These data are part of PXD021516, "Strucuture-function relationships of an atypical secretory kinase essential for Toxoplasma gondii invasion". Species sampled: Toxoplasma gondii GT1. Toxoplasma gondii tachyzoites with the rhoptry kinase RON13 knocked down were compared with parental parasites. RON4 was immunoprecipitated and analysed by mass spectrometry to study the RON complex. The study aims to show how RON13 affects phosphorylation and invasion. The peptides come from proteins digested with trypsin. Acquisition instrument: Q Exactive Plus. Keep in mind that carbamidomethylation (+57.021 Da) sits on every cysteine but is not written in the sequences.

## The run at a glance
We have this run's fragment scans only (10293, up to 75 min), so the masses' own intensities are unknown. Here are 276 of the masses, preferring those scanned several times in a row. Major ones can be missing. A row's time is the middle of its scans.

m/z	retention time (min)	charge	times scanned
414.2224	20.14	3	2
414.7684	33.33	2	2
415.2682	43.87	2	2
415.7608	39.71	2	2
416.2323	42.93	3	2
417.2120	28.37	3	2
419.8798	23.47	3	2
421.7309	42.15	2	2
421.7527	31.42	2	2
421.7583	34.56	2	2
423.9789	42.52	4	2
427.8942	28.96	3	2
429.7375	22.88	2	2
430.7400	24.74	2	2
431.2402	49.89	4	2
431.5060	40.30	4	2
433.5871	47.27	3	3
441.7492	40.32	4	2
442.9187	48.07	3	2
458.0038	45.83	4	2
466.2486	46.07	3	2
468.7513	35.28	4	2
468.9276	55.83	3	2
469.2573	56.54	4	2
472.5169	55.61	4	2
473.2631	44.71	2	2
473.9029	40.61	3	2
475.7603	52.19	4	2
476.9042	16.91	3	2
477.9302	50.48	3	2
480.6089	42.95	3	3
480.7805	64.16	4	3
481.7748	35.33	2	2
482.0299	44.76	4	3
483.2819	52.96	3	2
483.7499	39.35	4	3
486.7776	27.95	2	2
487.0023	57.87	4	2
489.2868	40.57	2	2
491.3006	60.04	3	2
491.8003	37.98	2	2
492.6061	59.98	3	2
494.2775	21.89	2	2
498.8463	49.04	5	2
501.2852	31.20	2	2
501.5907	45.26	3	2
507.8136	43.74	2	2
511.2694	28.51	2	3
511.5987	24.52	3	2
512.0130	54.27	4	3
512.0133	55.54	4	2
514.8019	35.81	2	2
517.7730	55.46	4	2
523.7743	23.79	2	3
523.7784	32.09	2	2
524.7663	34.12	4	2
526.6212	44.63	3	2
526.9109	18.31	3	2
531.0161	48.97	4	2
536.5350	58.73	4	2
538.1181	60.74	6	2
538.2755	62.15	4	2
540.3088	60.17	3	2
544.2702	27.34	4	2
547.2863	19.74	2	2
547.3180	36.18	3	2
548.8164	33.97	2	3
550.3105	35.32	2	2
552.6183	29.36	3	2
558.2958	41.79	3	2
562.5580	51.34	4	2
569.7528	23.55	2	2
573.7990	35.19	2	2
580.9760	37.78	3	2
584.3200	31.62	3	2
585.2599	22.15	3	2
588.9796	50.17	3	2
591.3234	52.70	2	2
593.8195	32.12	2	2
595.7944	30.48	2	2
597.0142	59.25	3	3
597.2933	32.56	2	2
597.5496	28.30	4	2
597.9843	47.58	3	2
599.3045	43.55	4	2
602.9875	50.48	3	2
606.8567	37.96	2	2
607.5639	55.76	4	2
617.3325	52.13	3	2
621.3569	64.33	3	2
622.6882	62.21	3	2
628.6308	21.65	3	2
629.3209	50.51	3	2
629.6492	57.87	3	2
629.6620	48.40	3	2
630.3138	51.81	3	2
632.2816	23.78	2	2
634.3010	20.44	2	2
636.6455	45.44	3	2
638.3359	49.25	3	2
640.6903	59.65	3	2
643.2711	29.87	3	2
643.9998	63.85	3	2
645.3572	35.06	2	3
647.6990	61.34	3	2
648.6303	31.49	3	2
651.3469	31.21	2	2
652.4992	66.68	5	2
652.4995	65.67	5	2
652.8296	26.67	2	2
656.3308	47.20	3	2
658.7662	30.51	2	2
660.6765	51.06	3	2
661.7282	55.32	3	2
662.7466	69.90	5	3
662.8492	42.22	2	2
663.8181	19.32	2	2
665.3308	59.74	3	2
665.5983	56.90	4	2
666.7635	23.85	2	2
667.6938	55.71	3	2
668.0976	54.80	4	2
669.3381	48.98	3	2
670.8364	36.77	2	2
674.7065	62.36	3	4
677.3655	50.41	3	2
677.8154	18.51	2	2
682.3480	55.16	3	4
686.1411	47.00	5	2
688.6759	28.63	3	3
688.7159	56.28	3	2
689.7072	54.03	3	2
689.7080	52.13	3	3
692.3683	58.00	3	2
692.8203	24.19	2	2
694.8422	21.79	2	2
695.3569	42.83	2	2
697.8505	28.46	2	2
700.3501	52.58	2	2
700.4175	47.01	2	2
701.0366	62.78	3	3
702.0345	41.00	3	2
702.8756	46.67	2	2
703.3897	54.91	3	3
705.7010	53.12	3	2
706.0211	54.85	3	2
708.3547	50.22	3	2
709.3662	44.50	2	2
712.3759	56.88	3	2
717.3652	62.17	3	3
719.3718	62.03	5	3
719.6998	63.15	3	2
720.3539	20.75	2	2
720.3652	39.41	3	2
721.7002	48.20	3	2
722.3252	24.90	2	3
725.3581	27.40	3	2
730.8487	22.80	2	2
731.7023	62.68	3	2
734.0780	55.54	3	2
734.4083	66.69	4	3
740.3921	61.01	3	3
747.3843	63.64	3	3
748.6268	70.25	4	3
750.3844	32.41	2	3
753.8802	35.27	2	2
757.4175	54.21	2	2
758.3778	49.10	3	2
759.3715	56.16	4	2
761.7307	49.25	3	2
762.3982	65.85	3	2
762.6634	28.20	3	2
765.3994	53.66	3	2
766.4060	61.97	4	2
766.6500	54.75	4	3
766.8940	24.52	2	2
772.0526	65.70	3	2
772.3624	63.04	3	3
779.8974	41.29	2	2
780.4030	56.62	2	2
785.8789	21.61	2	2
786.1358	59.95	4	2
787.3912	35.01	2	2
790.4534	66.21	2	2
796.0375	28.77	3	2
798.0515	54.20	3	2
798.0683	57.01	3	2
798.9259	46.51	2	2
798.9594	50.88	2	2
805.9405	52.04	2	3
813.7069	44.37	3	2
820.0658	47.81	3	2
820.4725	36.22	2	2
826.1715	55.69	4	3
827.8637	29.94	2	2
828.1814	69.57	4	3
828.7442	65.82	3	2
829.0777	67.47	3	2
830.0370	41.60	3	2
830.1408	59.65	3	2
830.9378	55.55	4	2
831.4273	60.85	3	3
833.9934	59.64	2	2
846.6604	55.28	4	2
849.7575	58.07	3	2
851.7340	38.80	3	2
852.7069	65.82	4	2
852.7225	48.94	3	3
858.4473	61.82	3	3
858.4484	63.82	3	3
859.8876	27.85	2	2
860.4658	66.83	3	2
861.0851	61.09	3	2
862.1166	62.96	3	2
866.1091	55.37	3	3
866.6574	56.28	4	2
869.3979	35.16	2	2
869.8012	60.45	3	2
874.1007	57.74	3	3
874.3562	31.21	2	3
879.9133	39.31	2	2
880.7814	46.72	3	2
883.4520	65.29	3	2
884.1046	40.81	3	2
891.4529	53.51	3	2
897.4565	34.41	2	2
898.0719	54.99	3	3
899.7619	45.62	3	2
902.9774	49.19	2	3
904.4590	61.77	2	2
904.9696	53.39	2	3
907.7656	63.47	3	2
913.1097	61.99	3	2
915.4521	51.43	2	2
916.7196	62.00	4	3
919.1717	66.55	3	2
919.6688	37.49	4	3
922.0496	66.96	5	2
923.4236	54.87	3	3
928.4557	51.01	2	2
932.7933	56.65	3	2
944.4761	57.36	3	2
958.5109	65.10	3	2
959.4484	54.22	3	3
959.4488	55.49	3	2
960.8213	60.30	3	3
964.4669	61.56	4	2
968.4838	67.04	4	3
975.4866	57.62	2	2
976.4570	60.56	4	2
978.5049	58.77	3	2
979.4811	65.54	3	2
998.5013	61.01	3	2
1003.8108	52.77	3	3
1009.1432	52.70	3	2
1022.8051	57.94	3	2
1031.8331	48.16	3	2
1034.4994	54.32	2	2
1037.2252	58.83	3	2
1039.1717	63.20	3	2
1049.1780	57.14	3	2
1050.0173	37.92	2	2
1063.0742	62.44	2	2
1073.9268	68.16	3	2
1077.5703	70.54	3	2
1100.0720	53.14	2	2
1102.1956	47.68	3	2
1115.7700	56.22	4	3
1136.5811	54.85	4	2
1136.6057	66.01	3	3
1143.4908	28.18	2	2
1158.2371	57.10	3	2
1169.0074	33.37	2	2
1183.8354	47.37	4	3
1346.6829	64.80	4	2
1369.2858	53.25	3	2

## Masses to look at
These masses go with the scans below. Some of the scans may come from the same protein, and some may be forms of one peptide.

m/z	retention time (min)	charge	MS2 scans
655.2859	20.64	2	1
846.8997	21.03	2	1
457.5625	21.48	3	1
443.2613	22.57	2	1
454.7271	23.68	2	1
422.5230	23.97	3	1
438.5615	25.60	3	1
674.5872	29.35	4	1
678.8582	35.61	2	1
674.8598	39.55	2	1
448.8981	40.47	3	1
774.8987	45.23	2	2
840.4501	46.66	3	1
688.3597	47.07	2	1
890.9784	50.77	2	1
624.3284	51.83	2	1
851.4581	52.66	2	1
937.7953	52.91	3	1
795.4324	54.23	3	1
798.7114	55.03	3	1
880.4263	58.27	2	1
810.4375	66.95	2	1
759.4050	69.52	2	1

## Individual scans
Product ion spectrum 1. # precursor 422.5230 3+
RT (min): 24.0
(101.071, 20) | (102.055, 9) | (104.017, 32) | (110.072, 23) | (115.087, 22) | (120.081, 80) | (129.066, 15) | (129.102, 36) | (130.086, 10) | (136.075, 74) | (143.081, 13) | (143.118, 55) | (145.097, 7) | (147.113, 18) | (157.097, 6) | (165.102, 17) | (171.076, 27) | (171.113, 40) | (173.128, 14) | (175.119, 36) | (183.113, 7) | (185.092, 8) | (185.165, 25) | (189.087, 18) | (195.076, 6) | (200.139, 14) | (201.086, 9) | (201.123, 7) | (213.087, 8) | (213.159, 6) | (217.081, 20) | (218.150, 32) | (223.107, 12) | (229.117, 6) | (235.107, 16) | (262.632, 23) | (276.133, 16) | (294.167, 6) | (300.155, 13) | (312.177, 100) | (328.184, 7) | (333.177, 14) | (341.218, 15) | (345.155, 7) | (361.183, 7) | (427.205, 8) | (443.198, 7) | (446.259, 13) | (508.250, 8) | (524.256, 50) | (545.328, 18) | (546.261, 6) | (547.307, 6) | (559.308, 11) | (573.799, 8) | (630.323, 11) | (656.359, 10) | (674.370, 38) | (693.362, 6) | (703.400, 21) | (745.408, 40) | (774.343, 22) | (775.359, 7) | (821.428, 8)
Matched peaks:
mz,ion
175.119,y1 +R
312.177,y2 +H
427.205,y3 +D
524.256,y4 +P
262.632,y4²⁺
217.081,b2 +TD
294.167,y2-H2O
443.198,y7-NH3²⁺
189.087,a2
101.071,immonium Q
110.072,immonium H
120.081,immonium F
136.075,immonium Y
Best hit: TDFQSYPDHR (very high)

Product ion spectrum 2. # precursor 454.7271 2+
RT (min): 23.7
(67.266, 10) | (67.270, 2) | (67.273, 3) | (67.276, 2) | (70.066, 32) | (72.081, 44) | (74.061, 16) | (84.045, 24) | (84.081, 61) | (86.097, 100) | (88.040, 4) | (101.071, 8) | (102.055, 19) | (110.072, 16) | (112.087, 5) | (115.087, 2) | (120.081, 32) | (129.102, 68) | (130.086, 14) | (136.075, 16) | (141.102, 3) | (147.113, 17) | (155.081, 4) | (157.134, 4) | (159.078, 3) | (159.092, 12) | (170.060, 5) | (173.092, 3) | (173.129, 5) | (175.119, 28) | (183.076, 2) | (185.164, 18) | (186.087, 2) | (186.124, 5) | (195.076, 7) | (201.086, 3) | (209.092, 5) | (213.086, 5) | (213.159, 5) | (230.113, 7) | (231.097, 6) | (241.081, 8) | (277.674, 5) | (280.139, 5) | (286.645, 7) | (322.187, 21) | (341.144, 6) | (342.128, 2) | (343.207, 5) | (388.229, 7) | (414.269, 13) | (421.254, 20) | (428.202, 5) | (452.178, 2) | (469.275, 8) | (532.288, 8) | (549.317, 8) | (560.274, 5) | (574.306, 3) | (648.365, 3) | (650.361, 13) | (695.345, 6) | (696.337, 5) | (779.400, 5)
Matched peaks:
mz,ion
175.119,y1 +R
322.187,y2 +F
421.254,y3 +V
549.317,y4 +Q
650.361,y5 +T
779.400,y6 +E
532.288,y4-NH3
241.081,b2-H2O
342.128,b3-H2O
102.055,a1
231.097,a2
72.081,immonium V
74.061,immonium T
84.045,immonium E-H2O
101.071,immonium Q
112.087,immonium R-NH3
120.081,immonium F
Best hit: EETQVFR (very high)

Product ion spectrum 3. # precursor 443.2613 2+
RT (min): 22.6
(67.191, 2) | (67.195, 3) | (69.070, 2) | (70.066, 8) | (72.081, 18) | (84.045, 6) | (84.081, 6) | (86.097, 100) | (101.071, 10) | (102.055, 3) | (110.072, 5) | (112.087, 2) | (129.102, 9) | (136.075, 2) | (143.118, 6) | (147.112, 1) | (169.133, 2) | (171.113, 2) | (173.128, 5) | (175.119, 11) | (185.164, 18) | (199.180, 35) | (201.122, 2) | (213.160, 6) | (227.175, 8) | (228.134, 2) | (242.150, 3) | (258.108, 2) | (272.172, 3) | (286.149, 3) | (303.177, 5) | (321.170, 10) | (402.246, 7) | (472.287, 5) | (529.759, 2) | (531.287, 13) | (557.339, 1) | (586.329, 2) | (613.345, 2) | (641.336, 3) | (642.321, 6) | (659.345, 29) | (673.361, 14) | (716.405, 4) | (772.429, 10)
Matched peaks:
mz,ion
175.119,y1 +R
303.177,y2 +Q
402.246,y3 +V
531.287,y4 +E
659.345,y5 +Q
772.429,y6 +L
227.175,b2 +IL
286.149,y2-NH3
641.336,y5-H2O
642.321,y5-NH3
321.170,y5-H2O²⁺
199.180,a2
228.134,int(VQ)
242.150,int(LQ)
258.108,int(QE)
72.081,immonium V
84.045,immonium E-H2O
86.097,immonium L/I
101.071,immonium Q
102.055,immonium E
112.087,immonium R-NH3
Best hit: ILQEVQR (very high)

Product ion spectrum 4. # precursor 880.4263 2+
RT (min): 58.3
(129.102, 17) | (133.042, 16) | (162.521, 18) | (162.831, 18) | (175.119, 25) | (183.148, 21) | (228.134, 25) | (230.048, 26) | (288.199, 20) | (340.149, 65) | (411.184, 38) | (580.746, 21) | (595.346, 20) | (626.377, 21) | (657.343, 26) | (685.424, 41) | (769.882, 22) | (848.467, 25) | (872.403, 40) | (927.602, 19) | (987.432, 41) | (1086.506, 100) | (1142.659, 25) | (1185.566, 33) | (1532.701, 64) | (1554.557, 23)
Matched peaks:
mz,ion
175.119,y1 +R
872.403,y6
987.432,y7 +D
1086.506,y8 +V
1185.566,y9 +V
1532.701,y12 +EAF
228.134,b2 +QV
340.149,b3-NH3
411.184,b4-NH3
133.042,immonium C(cam)
Best hit: QVEAFVVDLFNYCR (high)

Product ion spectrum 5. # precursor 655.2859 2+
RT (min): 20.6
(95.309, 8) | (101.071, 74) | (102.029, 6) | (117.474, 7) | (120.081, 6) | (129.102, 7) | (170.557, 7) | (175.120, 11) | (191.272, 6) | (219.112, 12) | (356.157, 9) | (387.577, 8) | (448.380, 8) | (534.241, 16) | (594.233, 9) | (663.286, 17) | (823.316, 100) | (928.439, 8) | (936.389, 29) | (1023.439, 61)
Matched peaks:
mz,ion
175.120,y1 +R
534.241,y4 +NNM
663.286,y5 +E
823.316,y6 +C
936.389,y7 +I
1023.439,y8 +S
356.157,b4-H2O
101.071,immonium Q
Best hit: ASQSICENNMR (very high)

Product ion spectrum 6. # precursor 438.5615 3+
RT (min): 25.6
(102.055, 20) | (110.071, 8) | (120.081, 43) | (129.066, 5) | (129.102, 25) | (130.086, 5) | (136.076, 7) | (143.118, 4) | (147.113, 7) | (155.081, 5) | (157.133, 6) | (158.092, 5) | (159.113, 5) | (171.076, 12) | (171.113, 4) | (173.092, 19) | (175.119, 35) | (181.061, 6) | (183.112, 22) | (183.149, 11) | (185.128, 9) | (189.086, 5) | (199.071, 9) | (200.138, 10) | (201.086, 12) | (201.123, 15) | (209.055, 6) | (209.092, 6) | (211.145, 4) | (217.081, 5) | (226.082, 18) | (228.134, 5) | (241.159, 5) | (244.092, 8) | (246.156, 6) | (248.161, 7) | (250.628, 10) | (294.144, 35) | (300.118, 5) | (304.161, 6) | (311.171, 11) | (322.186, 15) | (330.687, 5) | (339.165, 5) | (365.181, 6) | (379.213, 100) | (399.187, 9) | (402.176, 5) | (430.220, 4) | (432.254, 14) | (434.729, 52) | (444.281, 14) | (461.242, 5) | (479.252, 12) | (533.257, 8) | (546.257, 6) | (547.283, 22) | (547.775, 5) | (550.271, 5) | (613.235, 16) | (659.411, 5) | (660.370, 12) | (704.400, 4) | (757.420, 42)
Matched peaks:
mz,ion
175.119,y1 +R
304.161,y2 +E
432.254,y3 +K
547.283,y4 +D
660.370,y5 +L
330.687,y5²⁺
757.420,y6 +P
379.213,y6²⁺
479.252,y8²⁺ +AE
244.092,b2 +EN
158.092,y1-NH3
434.729,y7-H2O²⁺
226.082,b2-H2O
339.165,b3-H2O
102.055,a1
157.133,int(IA-CO)
173.092,int(AE-CO)
183.149,int(PL-CO)
185.128,int(IA)
200.138,int(NI-CO)
201.086,int(AE)
211.145,int(PL)
228.134,int(NI)
Best hit: ENIAEPLDKER (very high)

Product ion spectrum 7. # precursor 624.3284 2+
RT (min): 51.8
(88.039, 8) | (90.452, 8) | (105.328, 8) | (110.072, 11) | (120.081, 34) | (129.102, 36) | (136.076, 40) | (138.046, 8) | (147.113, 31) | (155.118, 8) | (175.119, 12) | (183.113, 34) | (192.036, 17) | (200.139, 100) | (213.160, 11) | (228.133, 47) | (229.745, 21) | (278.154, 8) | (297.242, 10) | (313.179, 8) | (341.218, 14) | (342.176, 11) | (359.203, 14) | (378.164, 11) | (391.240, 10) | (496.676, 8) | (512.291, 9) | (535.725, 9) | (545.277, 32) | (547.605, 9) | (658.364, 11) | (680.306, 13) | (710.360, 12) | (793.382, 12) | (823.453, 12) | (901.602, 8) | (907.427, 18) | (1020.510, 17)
Matched peaks:
mz,ion
147.113,y1 +K
278.154,y2 +M
391.240,y3 +L
680.306,y5 +CE
793.382,y6 +L
907.427,y7 +N
1020.510,y8 +L
228.133,b2 +NL
341.218,b3 +L
129.102,y1-H2O
710.360,b6-H2O
200.139,a2
Best hit: NLLNLCELMK (very high)

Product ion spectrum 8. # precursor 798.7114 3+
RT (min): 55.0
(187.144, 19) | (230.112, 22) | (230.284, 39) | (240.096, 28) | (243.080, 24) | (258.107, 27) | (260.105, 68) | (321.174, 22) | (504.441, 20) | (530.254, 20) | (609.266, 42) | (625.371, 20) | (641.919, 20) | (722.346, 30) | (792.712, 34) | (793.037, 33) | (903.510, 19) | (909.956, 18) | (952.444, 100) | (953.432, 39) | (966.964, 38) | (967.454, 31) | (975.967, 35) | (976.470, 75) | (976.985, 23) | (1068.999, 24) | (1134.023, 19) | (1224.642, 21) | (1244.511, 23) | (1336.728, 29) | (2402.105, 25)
Matched peaks:
mz,ion
321.174,y3 +SSK
609.266,y5 +CQ
722.346,y6 +I
952.444,y8 +TE
975.967,y16²⁺
1068.999,y17²⁺ +W
258.107,b2 +QE
966.964,y16-H2O²⁺
967.454,y16-NH3²⁺
240.096,b2-H2O
230.112,a2
792.712,p-H2O³⁺
793.037,p-NH3³⁺
976.470,y16²⁺+i
Best hit: QEWPDRWPSFITEICQSSK (high)

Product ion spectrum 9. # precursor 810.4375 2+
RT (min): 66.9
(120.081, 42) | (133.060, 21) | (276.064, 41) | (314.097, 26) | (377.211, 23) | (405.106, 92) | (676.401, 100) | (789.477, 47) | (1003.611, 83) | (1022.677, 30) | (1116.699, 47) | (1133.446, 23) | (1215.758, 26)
Matched peaks:
mz,ion
377.211,y3 +TTR
676.401,y6 +SVL
789.477,y7 +L
1003.611,y9 +TL
1116.699,y10 +L
1215.758,y11 +V
276.064,b2 +DC
405.106,b3 +E
Best hit: DCEVLTLLSVLTTR (very high)

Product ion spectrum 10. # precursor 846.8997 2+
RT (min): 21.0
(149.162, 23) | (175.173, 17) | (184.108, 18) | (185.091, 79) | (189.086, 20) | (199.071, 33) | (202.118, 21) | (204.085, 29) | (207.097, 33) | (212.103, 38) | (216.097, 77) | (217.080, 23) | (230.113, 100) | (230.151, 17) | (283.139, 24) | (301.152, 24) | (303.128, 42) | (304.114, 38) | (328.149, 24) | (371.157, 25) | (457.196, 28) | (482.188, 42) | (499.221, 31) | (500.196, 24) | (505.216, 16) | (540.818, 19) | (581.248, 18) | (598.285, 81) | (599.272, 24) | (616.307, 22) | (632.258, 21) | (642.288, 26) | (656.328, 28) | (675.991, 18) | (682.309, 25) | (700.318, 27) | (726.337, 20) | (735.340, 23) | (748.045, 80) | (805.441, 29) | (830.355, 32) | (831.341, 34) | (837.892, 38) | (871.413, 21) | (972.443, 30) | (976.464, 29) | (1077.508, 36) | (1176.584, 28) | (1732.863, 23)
Matched peaks:
mz,ion
207.097,y2 +TS
976.464,y9
1077.508,y10 +T
1176.584,y11 +V
230.113,b2 +QT
301.152,b3 +A
189.086,y2-H2O
303.128,y3-H2O
304.114,y3-NH3
632.258,y6-H2O
830.355,y8-H2O
831.341,y8-NH3
212.103,b2-H2O
283.139,b3-H2O
371.157,b4-NH3
499.221,b5-H2O
500.196,b5-NH3
598.285,b6-H2O
599.272,b6-NH3
700.318,b7-NH3
735.340,b14-NH3²⁺
202.118,a2
837.892,p-H2O²⁺
216.097,int(NT)
230.151,int(TK)
328.149,int(PTE)
457.196,int(PTEE)
Best hit: QTASEVTKPTEEANTS (high)

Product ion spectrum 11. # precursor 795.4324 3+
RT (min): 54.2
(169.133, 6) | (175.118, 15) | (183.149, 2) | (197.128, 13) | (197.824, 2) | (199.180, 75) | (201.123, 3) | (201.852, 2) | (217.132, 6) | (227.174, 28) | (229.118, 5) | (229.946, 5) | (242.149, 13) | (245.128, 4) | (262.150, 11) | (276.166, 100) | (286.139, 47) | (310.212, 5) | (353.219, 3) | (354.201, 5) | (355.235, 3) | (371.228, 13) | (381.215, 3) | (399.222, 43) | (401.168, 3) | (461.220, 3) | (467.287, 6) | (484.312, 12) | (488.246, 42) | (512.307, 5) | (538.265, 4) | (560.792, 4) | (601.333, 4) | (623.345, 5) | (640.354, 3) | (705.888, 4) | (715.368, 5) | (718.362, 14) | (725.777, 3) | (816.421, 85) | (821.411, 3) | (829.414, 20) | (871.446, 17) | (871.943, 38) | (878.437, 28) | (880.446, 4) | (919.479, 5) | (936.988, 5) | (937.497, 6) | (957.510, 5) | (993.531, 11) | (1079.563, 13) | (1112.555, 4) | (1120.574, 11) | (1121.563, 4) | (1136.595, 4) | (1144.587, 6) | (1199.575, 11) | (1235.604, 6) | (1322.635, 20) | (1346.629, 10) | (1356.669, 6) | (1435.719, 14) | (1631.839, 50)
Matched peaks:
mz,ion
175.118,y1 +R
276.166,y2 +T
488.246,y4 +PD
601.333,y5 +I
715.368,y6 +N
829.414,y7 +N
957.510,y8 +K
1120.574,y9 +Y
560.792,y9²⁺
1235.604,y10 +D
1322.635,y11 +S
1435.719,y12 +L
718.362,y12²⁺
1631.839,y14 +PV
816.421,y14²⁺
880.446,y15²⁺ +Q
936.988,y16²⁺ +L
993.531,y17²⁺ +L
1079.563,y19²⁺ +GD
227.174,b2 +LL
399.222,b4 +GD
512.307,b5 +L
871.446,y15-H2O²⁺
871.943,y15-NH3²⁺
381.215,b4-H2O
199.180,a2
371.228,a4
484.312,a5
169.133,int(PV-CO)
197.128,int(PV)
201.123,int(LS)
229.118,int(DL)
242.149,int(LQ)
286.139,int(LGD)
310.212,int(PVL)
355.235,int(LLQ)
937.497,y16²⁺+i
Best hit: LLGDLLQPVLSDYKNNIPDTR (very high)

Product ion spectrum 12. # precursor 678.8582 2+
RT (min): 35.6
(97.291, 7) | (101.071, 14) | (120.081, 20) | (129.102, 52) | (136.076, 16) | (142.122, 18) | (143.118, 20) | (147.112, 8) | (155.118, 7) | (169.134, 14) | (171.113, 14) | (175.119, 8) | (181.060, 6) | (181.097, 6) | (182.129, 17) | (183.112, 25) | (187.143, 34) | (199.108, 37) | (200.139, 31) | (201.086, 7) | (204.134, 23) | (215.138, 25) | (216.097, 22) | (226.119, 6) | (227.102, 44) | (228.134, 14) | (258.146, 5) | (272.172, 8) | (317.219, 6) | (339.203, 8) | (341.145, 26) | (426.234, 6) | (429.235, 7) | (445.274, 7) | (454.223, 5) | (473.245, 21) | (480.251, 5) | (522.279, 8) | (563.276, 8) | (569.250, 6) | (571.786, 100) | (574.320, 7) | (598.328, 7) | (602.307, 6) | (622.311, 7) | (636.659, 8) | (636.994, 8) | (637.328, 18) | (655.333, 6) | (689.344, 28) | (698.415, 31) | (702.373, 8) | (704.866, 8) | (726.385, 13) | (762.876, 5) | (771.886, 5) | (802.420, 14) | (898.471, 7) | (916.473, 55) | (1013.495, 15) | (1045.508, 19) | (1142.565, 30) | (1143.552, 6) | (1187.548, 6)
Matched peaks:
mz,ion
147.112,y1 +K
204.134,y2 +G
317.219,y3 +L
445.274,y4 +Q
574.320,y5 +E
689.344,y6 +D
916.473,y8 +NI
1045.508,y9 +E
1142.565,y10 +P
571.786,y10²⁺
622.311,y11²⁺ +T
215.138,b2 +LT
129.102,y1-H2O
563.276,y10-NH3²⁺
187.143,a2
341.145,int(PEN)
101.071,immonium Q
Best hit: LTPENIDEQLGK (high)

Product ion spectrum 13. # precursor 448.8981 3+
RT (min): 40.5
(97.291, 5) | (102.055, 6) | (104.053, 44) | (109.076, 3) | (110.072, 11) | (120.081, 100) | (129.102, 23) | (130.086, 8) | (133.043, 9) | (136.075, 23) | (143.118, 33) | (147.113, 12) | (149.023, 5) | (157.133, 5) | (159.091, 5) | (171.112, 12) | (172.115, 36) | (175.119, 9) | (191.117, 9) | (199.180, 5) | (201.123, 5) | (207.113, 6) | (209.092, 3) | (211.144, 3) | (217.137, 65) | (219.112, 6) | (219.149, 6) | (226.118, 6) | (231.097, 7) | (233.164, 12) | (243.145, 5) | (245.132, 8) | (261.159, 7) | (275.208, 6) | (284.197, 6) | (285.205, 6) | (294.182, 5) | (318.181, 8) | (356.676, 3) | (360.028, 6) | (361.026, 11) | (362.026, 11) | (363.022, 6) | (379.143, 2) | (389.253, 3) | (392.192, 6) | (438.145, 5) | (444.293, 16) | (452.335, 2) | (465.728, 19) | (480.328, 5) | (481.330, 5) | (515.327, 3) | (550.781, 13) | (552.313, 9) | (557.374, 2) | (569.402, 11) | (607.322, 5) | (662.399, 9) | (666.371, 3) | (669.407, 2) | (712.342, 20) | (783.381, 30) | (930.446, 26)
Matched peaks:
mz,ion
147.113,y1 +K
275.208,y2 +K
389.253,y3 +N
552.313,y4 +Y
712.342,y5 +C
356.676,y5²⁺
783.381,y6 +A
392.192,y6²⁺
930.446,y7 +F
465.728,y7²⁺
550.781,y9²⁺ +GL
607.322,y10²⁺ +L
245.132,b2 +ML
129.102,y1-H2O
130.086,y1-NH3
217.137,a2
143.118,int(LG-CO)
171.112,int(LG)
191.117,int(FA-CO)
219.112,int(FA)
233.164,int(LF-CO)
243.145,int(NK)
261.159,int(LF)
284.197,int(LGL)
318.181,int(GLF)
379.143,int(FAC)
438.145,int(CYN)
104.053,immonium M
120.081,immonium F
133.043,immonium C(cam)
136.075,immonium Y
Best hit: MLGLFACYNKK (very high)

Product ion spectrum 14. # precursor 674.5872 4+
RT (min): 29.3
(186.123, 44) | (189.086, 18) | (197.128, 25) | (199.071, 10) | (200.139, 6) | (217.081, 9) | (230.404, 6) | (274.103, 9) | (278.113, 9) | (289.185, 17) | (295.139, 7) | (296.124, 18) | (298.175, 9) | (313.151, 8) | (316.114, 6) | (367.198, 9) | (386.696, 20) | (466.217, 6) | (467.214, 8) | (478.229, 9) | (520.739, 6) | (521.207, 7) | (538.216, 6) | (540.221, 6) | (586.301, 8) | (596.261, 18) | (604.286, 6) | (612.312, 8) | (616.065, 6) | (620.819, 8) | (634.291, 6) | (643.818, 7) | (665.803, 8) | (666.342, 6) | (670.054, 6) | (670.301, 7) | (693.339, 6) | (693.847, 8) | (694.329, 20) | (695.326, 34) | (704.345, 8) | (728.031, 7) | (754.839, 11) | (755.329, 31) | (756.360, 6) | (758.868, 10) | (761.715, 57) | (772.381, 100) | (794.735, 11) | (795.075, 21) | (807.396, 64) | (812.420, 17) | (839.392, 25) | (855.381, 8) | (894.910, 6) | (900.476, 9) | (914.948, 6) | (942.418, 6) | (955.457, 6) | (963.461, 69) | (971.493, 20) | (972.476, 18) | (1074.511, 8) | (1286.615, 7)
Matched peaks:
mz,ion
289.185,y3 +AAK
604.286,y6 +AED
772.381,y8 +PA
386.696,y8²⁺
900.476,y9 +K
586.301,y12²⁺ +EAA
1286.615,y13 +D
643.818,y13²⁺
693.339,y14²⁺ +V
758.868,y15²⁺ +M
807.396,y16²⁺ +P
914.948,y18²⁺ +SQ
963.461,y19²⁺ +P
704.345,y21³⁺ +GK
728.031,y22³⁺ +A
761.715,y23³⁺ +T
794.735,y24³⁺ +V
217.081,b2 +ES
200.139,y2-H2O
199.071,b2-H2O
296.124,b3-H2O
189.086,a2
186.123,int(GK)
197.128,int(PV)
295.139,int(PSQ-H2O)
298.175,int(PVT)
313.151,int(PSQ)
316.114,int(DEA)
795.075,y24³⁺+i
Best hit: ESPVTAGKPSQPMVDEAAKPAAEDAAK (very high)

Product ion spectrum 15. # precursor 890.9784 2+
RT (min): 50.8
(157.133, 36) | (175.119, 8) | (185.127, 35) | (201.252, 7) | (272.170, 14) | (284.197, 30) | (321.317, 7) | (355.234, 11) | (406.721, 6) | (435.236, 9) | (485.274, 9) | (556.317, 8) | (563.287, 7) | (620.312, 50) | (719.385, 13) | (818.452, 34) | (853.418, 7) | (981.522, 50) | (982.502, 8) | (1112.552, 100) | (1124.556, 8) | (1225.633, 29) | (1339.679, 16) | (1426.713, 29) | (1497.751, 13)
Matched peaks:
mz,ion
175.119,y1 +R
272.170,y2 +P
435.236,y3 +Y
563.287,y4 +Q
620.312,y5 +G
719.385,y6 +V
818.452,y7 +V
981.522,y8 +Y
1112.552,y9 +M
1225.633,y10 +I
1339.679,y11 +N
1426.713,y12 +S
1497.751,y13 +A
185.127,b2 +AI
284.197,b3 +V
355.234,b4 +A
556.317,b6 +SN
157.133,a2
Best hit: AIVASNIMYVVGQYPR (very high)

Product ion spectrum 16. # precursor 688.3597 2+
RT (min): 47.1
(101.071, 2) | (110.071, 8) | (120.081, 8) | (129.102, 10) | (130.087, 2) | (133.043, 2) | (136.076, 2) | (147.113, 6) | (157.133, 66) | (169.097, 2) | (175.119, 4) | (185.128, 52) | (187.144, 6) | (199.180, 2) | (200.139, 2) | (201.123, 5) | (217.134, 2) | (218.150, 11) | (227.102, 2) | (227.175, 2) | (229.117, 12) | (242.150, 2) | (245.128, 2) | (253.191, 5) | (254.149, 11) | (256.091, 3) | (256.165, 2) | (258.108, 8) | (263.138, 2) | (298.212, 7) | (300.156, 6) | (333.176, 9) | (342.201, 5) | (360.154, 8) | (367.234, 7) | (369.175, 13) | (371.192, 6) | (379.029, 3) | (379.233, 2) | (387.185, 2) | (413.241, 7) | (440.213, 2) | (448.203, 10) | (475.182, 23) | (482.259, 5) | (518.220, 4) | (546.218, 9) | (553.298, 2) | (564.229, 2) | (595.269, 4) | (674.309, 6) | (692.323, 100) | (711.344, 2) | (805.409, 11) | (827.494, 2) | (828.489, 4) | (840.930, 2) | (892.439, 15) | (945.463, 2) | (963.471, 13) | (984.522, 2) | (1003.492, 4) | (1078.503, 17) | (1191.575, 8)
Matched peaks:
mz,ion
147.113,y1 +K
218.150,y2 +A
333.176,y3 +D
448.203,y4 +D
595.269,y5 +F
692.323,y6 +P
805.409,y7 +I
892.439,y8 +S
963.471,y9 +A
1078.503,y10 +D
1191.575,y11 +L
185.128,b2 +AL
298.212,b3 +L
413.241,b4 +D
129.102,y1-H2O
130.087,y1-NH3
200.139,y2-H2O
201.123,y2-NH3
674.309,y6-H2O
945.463,y9-H2O
553.298,b6-H2O
157.133,a2
199.180,int(LL-CO)
217.134,int(PF-CO)
227.175,int(LL)
229.117,int(LD)
245.128,int(PF)
300.156,int(LDA)
342.201,int(LLD)
360.154,int(PFD)
387.185,int(LDAS)
475.182,int(PFDD)
546.218,int(PFDDA)
120.081,immonium F
Best hit: ALLDASIPFDDAK (very high)

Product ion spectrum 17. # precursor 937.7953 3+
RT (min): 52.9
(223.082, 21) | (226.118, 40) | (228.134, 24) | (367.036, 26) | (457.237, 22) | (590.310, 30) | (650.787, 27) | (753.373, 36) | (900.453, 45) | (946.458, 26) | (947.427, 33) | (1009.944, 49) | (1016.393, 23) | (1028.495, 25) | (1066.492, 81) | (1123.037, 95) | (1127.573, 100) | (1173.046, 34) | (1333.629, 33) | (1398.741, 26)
Matched peaks:
mz,ion
590.310,y6
753.373,y7 +Y
900.453,y8 +F
1028.495,y9 +Q
1127.573,y10 +V
1398.741,y13 +ASL
228.134,b3 +VGA
650.787,b12²⁺
Best hit: VGAVEDKDNQEDLASLVQFYSTASPK (high)

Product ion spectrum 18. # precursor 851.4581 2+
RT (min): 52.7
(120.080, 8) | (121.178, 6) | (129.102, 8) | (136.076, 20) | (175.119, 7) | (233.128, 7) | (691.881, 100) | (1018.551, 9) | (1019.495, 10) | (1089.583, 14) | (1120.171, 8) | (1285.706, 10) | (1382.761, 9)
Matched peaks:
mz,ion
175.119,y1 +R
1018.551,y9
1089.583,y10 +A
1285.706,y12 +PV
1382.761,y13 +P
691.881,y13²⁺
129.102,a2
136.076,immonium Y
Best hit: GVYPPVAGGPVYWALR (high)

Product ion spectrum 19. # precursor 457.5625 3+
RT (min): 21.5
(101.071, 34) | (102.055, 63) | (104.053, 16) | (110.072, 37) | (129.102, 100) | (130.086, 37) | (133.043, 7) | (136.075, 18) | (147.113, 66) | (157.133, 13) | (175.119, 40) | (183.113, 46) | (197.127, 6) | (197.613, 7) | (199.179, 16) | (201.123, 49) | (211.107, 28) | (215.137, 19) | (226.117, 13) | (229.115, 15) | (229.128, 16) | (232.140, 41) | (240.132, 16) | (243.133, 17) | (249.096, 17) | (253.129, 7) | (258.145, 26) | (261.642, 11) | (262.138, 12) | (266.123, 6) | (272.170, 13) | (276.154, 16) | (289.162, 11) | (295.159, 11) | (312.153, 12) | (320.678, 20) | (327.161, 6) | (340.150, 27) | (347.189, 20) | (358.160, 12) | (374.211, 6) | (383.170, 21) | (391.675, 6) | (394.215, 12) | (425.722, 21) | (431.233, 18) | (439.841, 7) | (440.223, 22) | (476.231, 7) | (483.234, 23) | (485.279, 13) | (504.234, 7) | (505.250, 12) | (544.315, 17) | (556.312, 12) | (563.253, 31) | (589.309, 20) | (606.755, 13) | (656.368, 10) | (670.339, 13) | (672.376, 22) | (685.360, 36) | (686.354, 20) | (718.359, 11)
Matched peaks:
mz,ion
147.113,y1 +K
276.154,y2 +E
347.189,y3 +A
476.231,y4 +E
589.309,y5 +L
295.159,y5²⁺
718.359,y6 +E
394.215,b3 +KQH
197.613,b3²⁺
261.642,b4²⁺ +Q
327.161,b5²⁺ +M
391.675,b6²⁺ +E
129.102,y1-H2O
130.086,y1-NH3
258.145,y2-H2O
240.132,b2-NH3
505.250,b4-NH3
253.129,b4-NH3²⁺
383.170,b6-NH3²⁺
504.234,b8-NH3²⁺
101.071,immonium Q
102.055,immonium E
104.053,immonium M
110.072,immonium H
Best hit: KQHQMELEAEK (very high)

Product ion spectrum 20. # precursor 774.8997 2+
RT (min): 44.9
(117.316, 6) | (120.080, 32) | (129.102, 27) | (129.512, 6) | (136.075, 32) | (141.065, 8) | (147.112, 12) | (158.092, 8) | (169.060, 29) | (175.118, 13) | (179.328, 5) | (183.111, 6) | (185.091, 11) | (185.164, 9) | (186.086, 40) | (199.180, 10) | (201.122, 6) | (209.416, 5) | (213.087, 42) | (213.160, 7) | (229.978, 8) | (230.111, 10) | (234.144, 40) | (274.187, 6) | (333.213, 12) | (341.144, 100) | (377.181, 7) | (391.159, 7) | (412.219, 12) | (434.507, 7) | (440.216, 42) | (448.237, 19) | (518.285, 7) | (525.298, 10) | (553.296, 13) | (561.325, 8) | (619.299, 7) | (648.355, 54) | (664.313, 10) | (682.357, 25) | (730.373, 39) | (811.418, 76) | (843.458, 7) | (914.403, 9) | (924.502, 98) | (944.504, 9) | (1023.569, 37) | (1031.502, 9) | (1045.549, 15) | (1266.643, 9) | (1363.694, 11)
Matched peaks:
mz,ion
147.112,y1 +K
234.144,y2 +S
333.213,y3 +V
448.237,y4 +D
561.325,y5 +L
648.355,y6 +S
811.418,y7 +Y
924.502,y8 +L
1023.569,y9 +V
1266.643,y11 +DQ
1363.694,y12 +P
682.357,y12²⁺
186.086,b2 +AN
129.102,y1-H2O
730.373,y13-H2O²⁺
169.060,b2-NH3
158.092,a2
183.111,int(SL-H2O)
185.091,int(PD-CO)
185.164,int(VL-CO)
201.122,int(SL)
213.087,int(PD)
213.160,int(VL)
341.144,int(PDQ)
440.216,int(PDQV)
553.296,int(PDQVL)
136.075,immonium Y
Best hit: ANPDQVLYSLDVSK (very high)

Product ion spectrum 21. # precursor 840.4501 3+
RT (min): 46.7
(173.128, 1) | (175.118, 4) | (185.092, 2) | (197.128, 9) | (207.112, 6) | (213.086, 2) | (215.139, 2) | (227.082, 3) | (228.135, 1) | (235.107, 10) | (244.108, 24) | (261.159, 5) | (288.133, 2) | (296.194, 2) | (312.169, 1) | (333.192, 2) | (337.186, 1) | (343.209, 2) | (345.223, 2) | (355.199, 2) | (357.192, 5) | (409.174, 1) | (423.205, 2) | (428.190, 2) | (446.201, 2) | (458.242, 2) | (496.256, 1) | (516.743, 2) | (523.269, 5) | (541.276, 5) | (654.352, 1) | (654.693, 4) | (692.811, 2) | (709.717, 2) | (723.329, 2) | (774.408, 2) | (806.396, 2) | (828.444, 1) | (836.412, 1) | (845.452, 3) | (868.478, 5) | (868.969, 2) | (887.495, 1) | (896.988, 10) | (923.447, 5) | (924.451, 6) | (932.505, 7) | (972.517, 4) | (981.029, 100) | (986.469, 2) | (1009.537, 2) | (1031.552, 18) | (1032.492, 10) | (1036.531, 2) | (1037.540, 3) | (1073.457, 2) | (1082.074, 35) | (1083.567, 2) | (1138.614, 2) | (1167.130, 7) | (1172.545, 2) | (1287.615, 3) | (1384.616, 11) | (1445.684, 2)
Matched peaks:
mz,ion
175.118,y1 +R
345.223,y3 +AV
887.495,y9
868.478,y17²⁺
896.988,y18²⁺ +G
932.505,y19²⁺ +A
981.029,y20²⁺ +P
1031.552,y21²⁺ +T
1082.074,y22²⁺ +T
1138.614,y23²⁺ +I
1167.130,y24²⁺ +G
244.108,b2 +WG
357.192,b3 +I
458.242,b4 +T
972.517,y20-NH3²⁺
541.276,b5-H2O
197.128,int(PV)
215.139,int(IT)
Best hit: WGITTPAGPVRPQEAAGSVVAEAVR (very high)

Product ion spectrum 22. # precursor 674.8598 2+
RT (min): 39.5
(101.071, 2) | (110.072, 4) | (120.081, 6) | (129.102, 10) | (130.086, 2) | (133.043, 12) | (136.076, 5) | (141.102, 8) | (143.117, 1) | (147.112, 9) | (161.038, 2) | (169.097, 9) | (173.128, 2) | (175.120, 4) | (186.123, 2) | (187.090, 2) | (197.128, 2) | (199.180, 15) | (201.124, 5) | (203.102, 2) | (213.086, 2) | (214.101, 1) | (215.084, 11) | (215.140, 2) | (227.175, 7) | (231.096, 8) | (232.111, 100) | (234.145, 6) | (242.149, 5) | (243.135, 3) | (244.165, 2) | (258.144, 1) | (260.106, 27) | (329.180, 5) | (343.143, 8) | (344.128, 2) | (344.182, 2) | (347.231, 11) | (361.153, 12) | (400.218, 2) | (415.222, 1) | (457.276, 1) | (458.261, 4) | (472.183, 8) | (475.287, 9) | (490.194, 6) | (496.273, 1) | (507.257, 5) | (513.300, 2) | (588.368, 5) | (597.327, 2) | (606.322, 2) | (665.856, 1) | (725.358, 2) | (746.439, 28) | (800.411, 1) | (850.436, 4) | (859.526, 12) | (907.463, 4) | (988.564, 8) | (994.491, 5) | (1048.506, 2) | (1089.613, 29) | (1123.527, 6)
Matched peaks:
mz,ion
147.112,y1 +K
234.145,y2 +S
347.231,y3 +L
475.287,y4 +Q
588.368,y5 +L
746.439,y7 +AS
859.526,y8 +I
988.564,y9 +E
1089.613,y10 +T
260.106,b2 +CV
361.153,b3 +T
490.194,b4 +E
129.102,y1-H2O
130.086,y1-NH3
457.276,y4-H2O
458.261,y4-NH3
343.143,b3-H2O
472.183,b4-H2O
133.043,a1
232.111,a2
665.856,p-H2O²⁺
173.128,int(VT-CO)
201.124,int(VT)
203.102,int(TE-CO)
213.086,int(TE-H2O)
215.140,int(EI-CO)
231.096,int(TE)
242.149,int(LQ)
243.135,int(EI)
329.180,int(SLQ)
344.182,int(TEI)
400.218,int(ASLQ)
101.071,immonium Q
Best hit: CVTEIASLQLSK (very high)

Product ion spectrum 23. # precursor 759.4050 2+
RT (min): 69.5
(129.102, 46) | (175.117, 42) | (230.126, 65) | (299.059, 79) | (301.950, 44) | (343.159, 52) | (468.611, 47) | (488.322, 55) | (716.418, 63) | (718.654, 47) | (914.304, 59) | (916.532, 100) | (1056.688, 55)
Matched peaks:
mz,ion
175.117,y1 +R
488.322,y4 +LLS
716.418,y6 +ID
916.532,y8 +SL
343.159,b3 +ENV
Best hit: ENVMQSLIDLLSR (high)

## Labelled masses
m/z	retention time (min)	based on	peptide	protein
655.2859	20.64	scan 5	ASQSICENNMR	Putative exportin 1 (S7V0R9)
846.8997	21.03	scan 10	QTASEVTKPTEEANTS	Uncharacterized protein (S7UX33)
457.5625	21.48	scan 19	KQHQMELEAEK	Uncharacterized protein (S7UX33)
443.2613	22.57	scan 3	ILQEVQR	Putative exportin 1 (S7V0R9)
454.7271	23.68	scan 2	EETQVFR	Putative exportin 1 (S7V0R9)
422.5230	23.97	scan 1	TDFQSYPDHR	Putative exportin 1 (S7V0R9)
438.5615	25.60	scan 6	ENIAEPLDKER	Putative exportin 1 (S7V0R9)
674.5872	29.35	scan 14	ESPVTAGKPSQPMVDEAAKPAAEDAAK	Uncharacterized protein (S7UX33)
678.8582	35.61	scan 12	LTPENIDEQLGK	Hsp90 domain-containing protein (A0A7J6JWX0)
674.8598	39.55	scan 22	CVTEIASLQLSK	Putative exportin 1 (S7V0R9)
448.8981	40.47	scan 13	MLGLFACYNKK	Uncharacterized protein (S7UX33)
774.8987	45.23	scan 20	ANPDQVLYSLDVSK	Putative exportin 1 (S7V0R9)
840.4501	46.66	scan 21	WGITTPAGPVRPQEAAGSVVAEAVR	Uncharacterized protein (S7UX33)
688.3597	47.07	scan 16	ALLDASIPFDDAK	Putative exportin 1 (S7V0R9)
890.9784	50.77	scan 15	AIVASNIMYVVGQYPR	Putative exportin 1 (S7V0R9)
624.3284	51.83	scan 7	NLLNLCELMK	Putative exportin 1 (S7V0R9)
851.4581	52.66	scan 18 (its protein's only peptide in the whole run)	GVYPPVAGGPVYWALR	Membrane protein (A0A125YNN8) (rests on one peptide)
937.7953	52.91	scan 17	VGAVEDKDNQEDLASLVQFYSTASPK	Hsp90 domain-containing protein (A0A7J6JWX0)
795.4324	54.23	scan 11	LLGDLLQPVLSDYKNNIPDTR	Putative exportin 1 (S7V0R9)
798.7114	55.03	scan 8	QEWPDRWPSFITEICQSSK	Putative exportin 1 (S7V0R9)
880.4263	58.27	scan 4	QVEAFVVDLFNYCR	Putative exportin 1 (S7V0R9)
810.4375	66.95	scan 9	DCEVLTLLSVLTTR	Putative exportin 1 (S7V0R9)
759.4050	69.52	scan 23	ENVMQSLIDLLSR	Putative exportin 1 (S7V0R9)

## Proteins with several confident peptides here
- Scans 1, 2, 3, 4, 5, 6, 7, 8, 9, 11, 15, 16, 20, 22 and 23: 15 peptides of Putative exportin 1 (TGGT1_249530, S7V0R9). These scans cover residues 8-20, 137-166, 270-288, 346-356, 570-579, 585-600, 720-733, 775-781, 828-862, 888-897, 1021-1033 and 1042-1055 of its 1125 residues.
- Scans 10, 13, 14, 19 and 21: 5 peptides of Uncharacterized protein (TGGT1_225540, S7UX33). These scans cover residues 96-106, 116-140, 323-333, 411-437 and 470-485 of its 485 residues.
- Scans 12 and 17: 2 peptides of Hsp90 domain-containing protein (TGRH88_049960, A0A7J6JWX0). These scans cover residues 558-569 and 768-793 of its 1100 residues.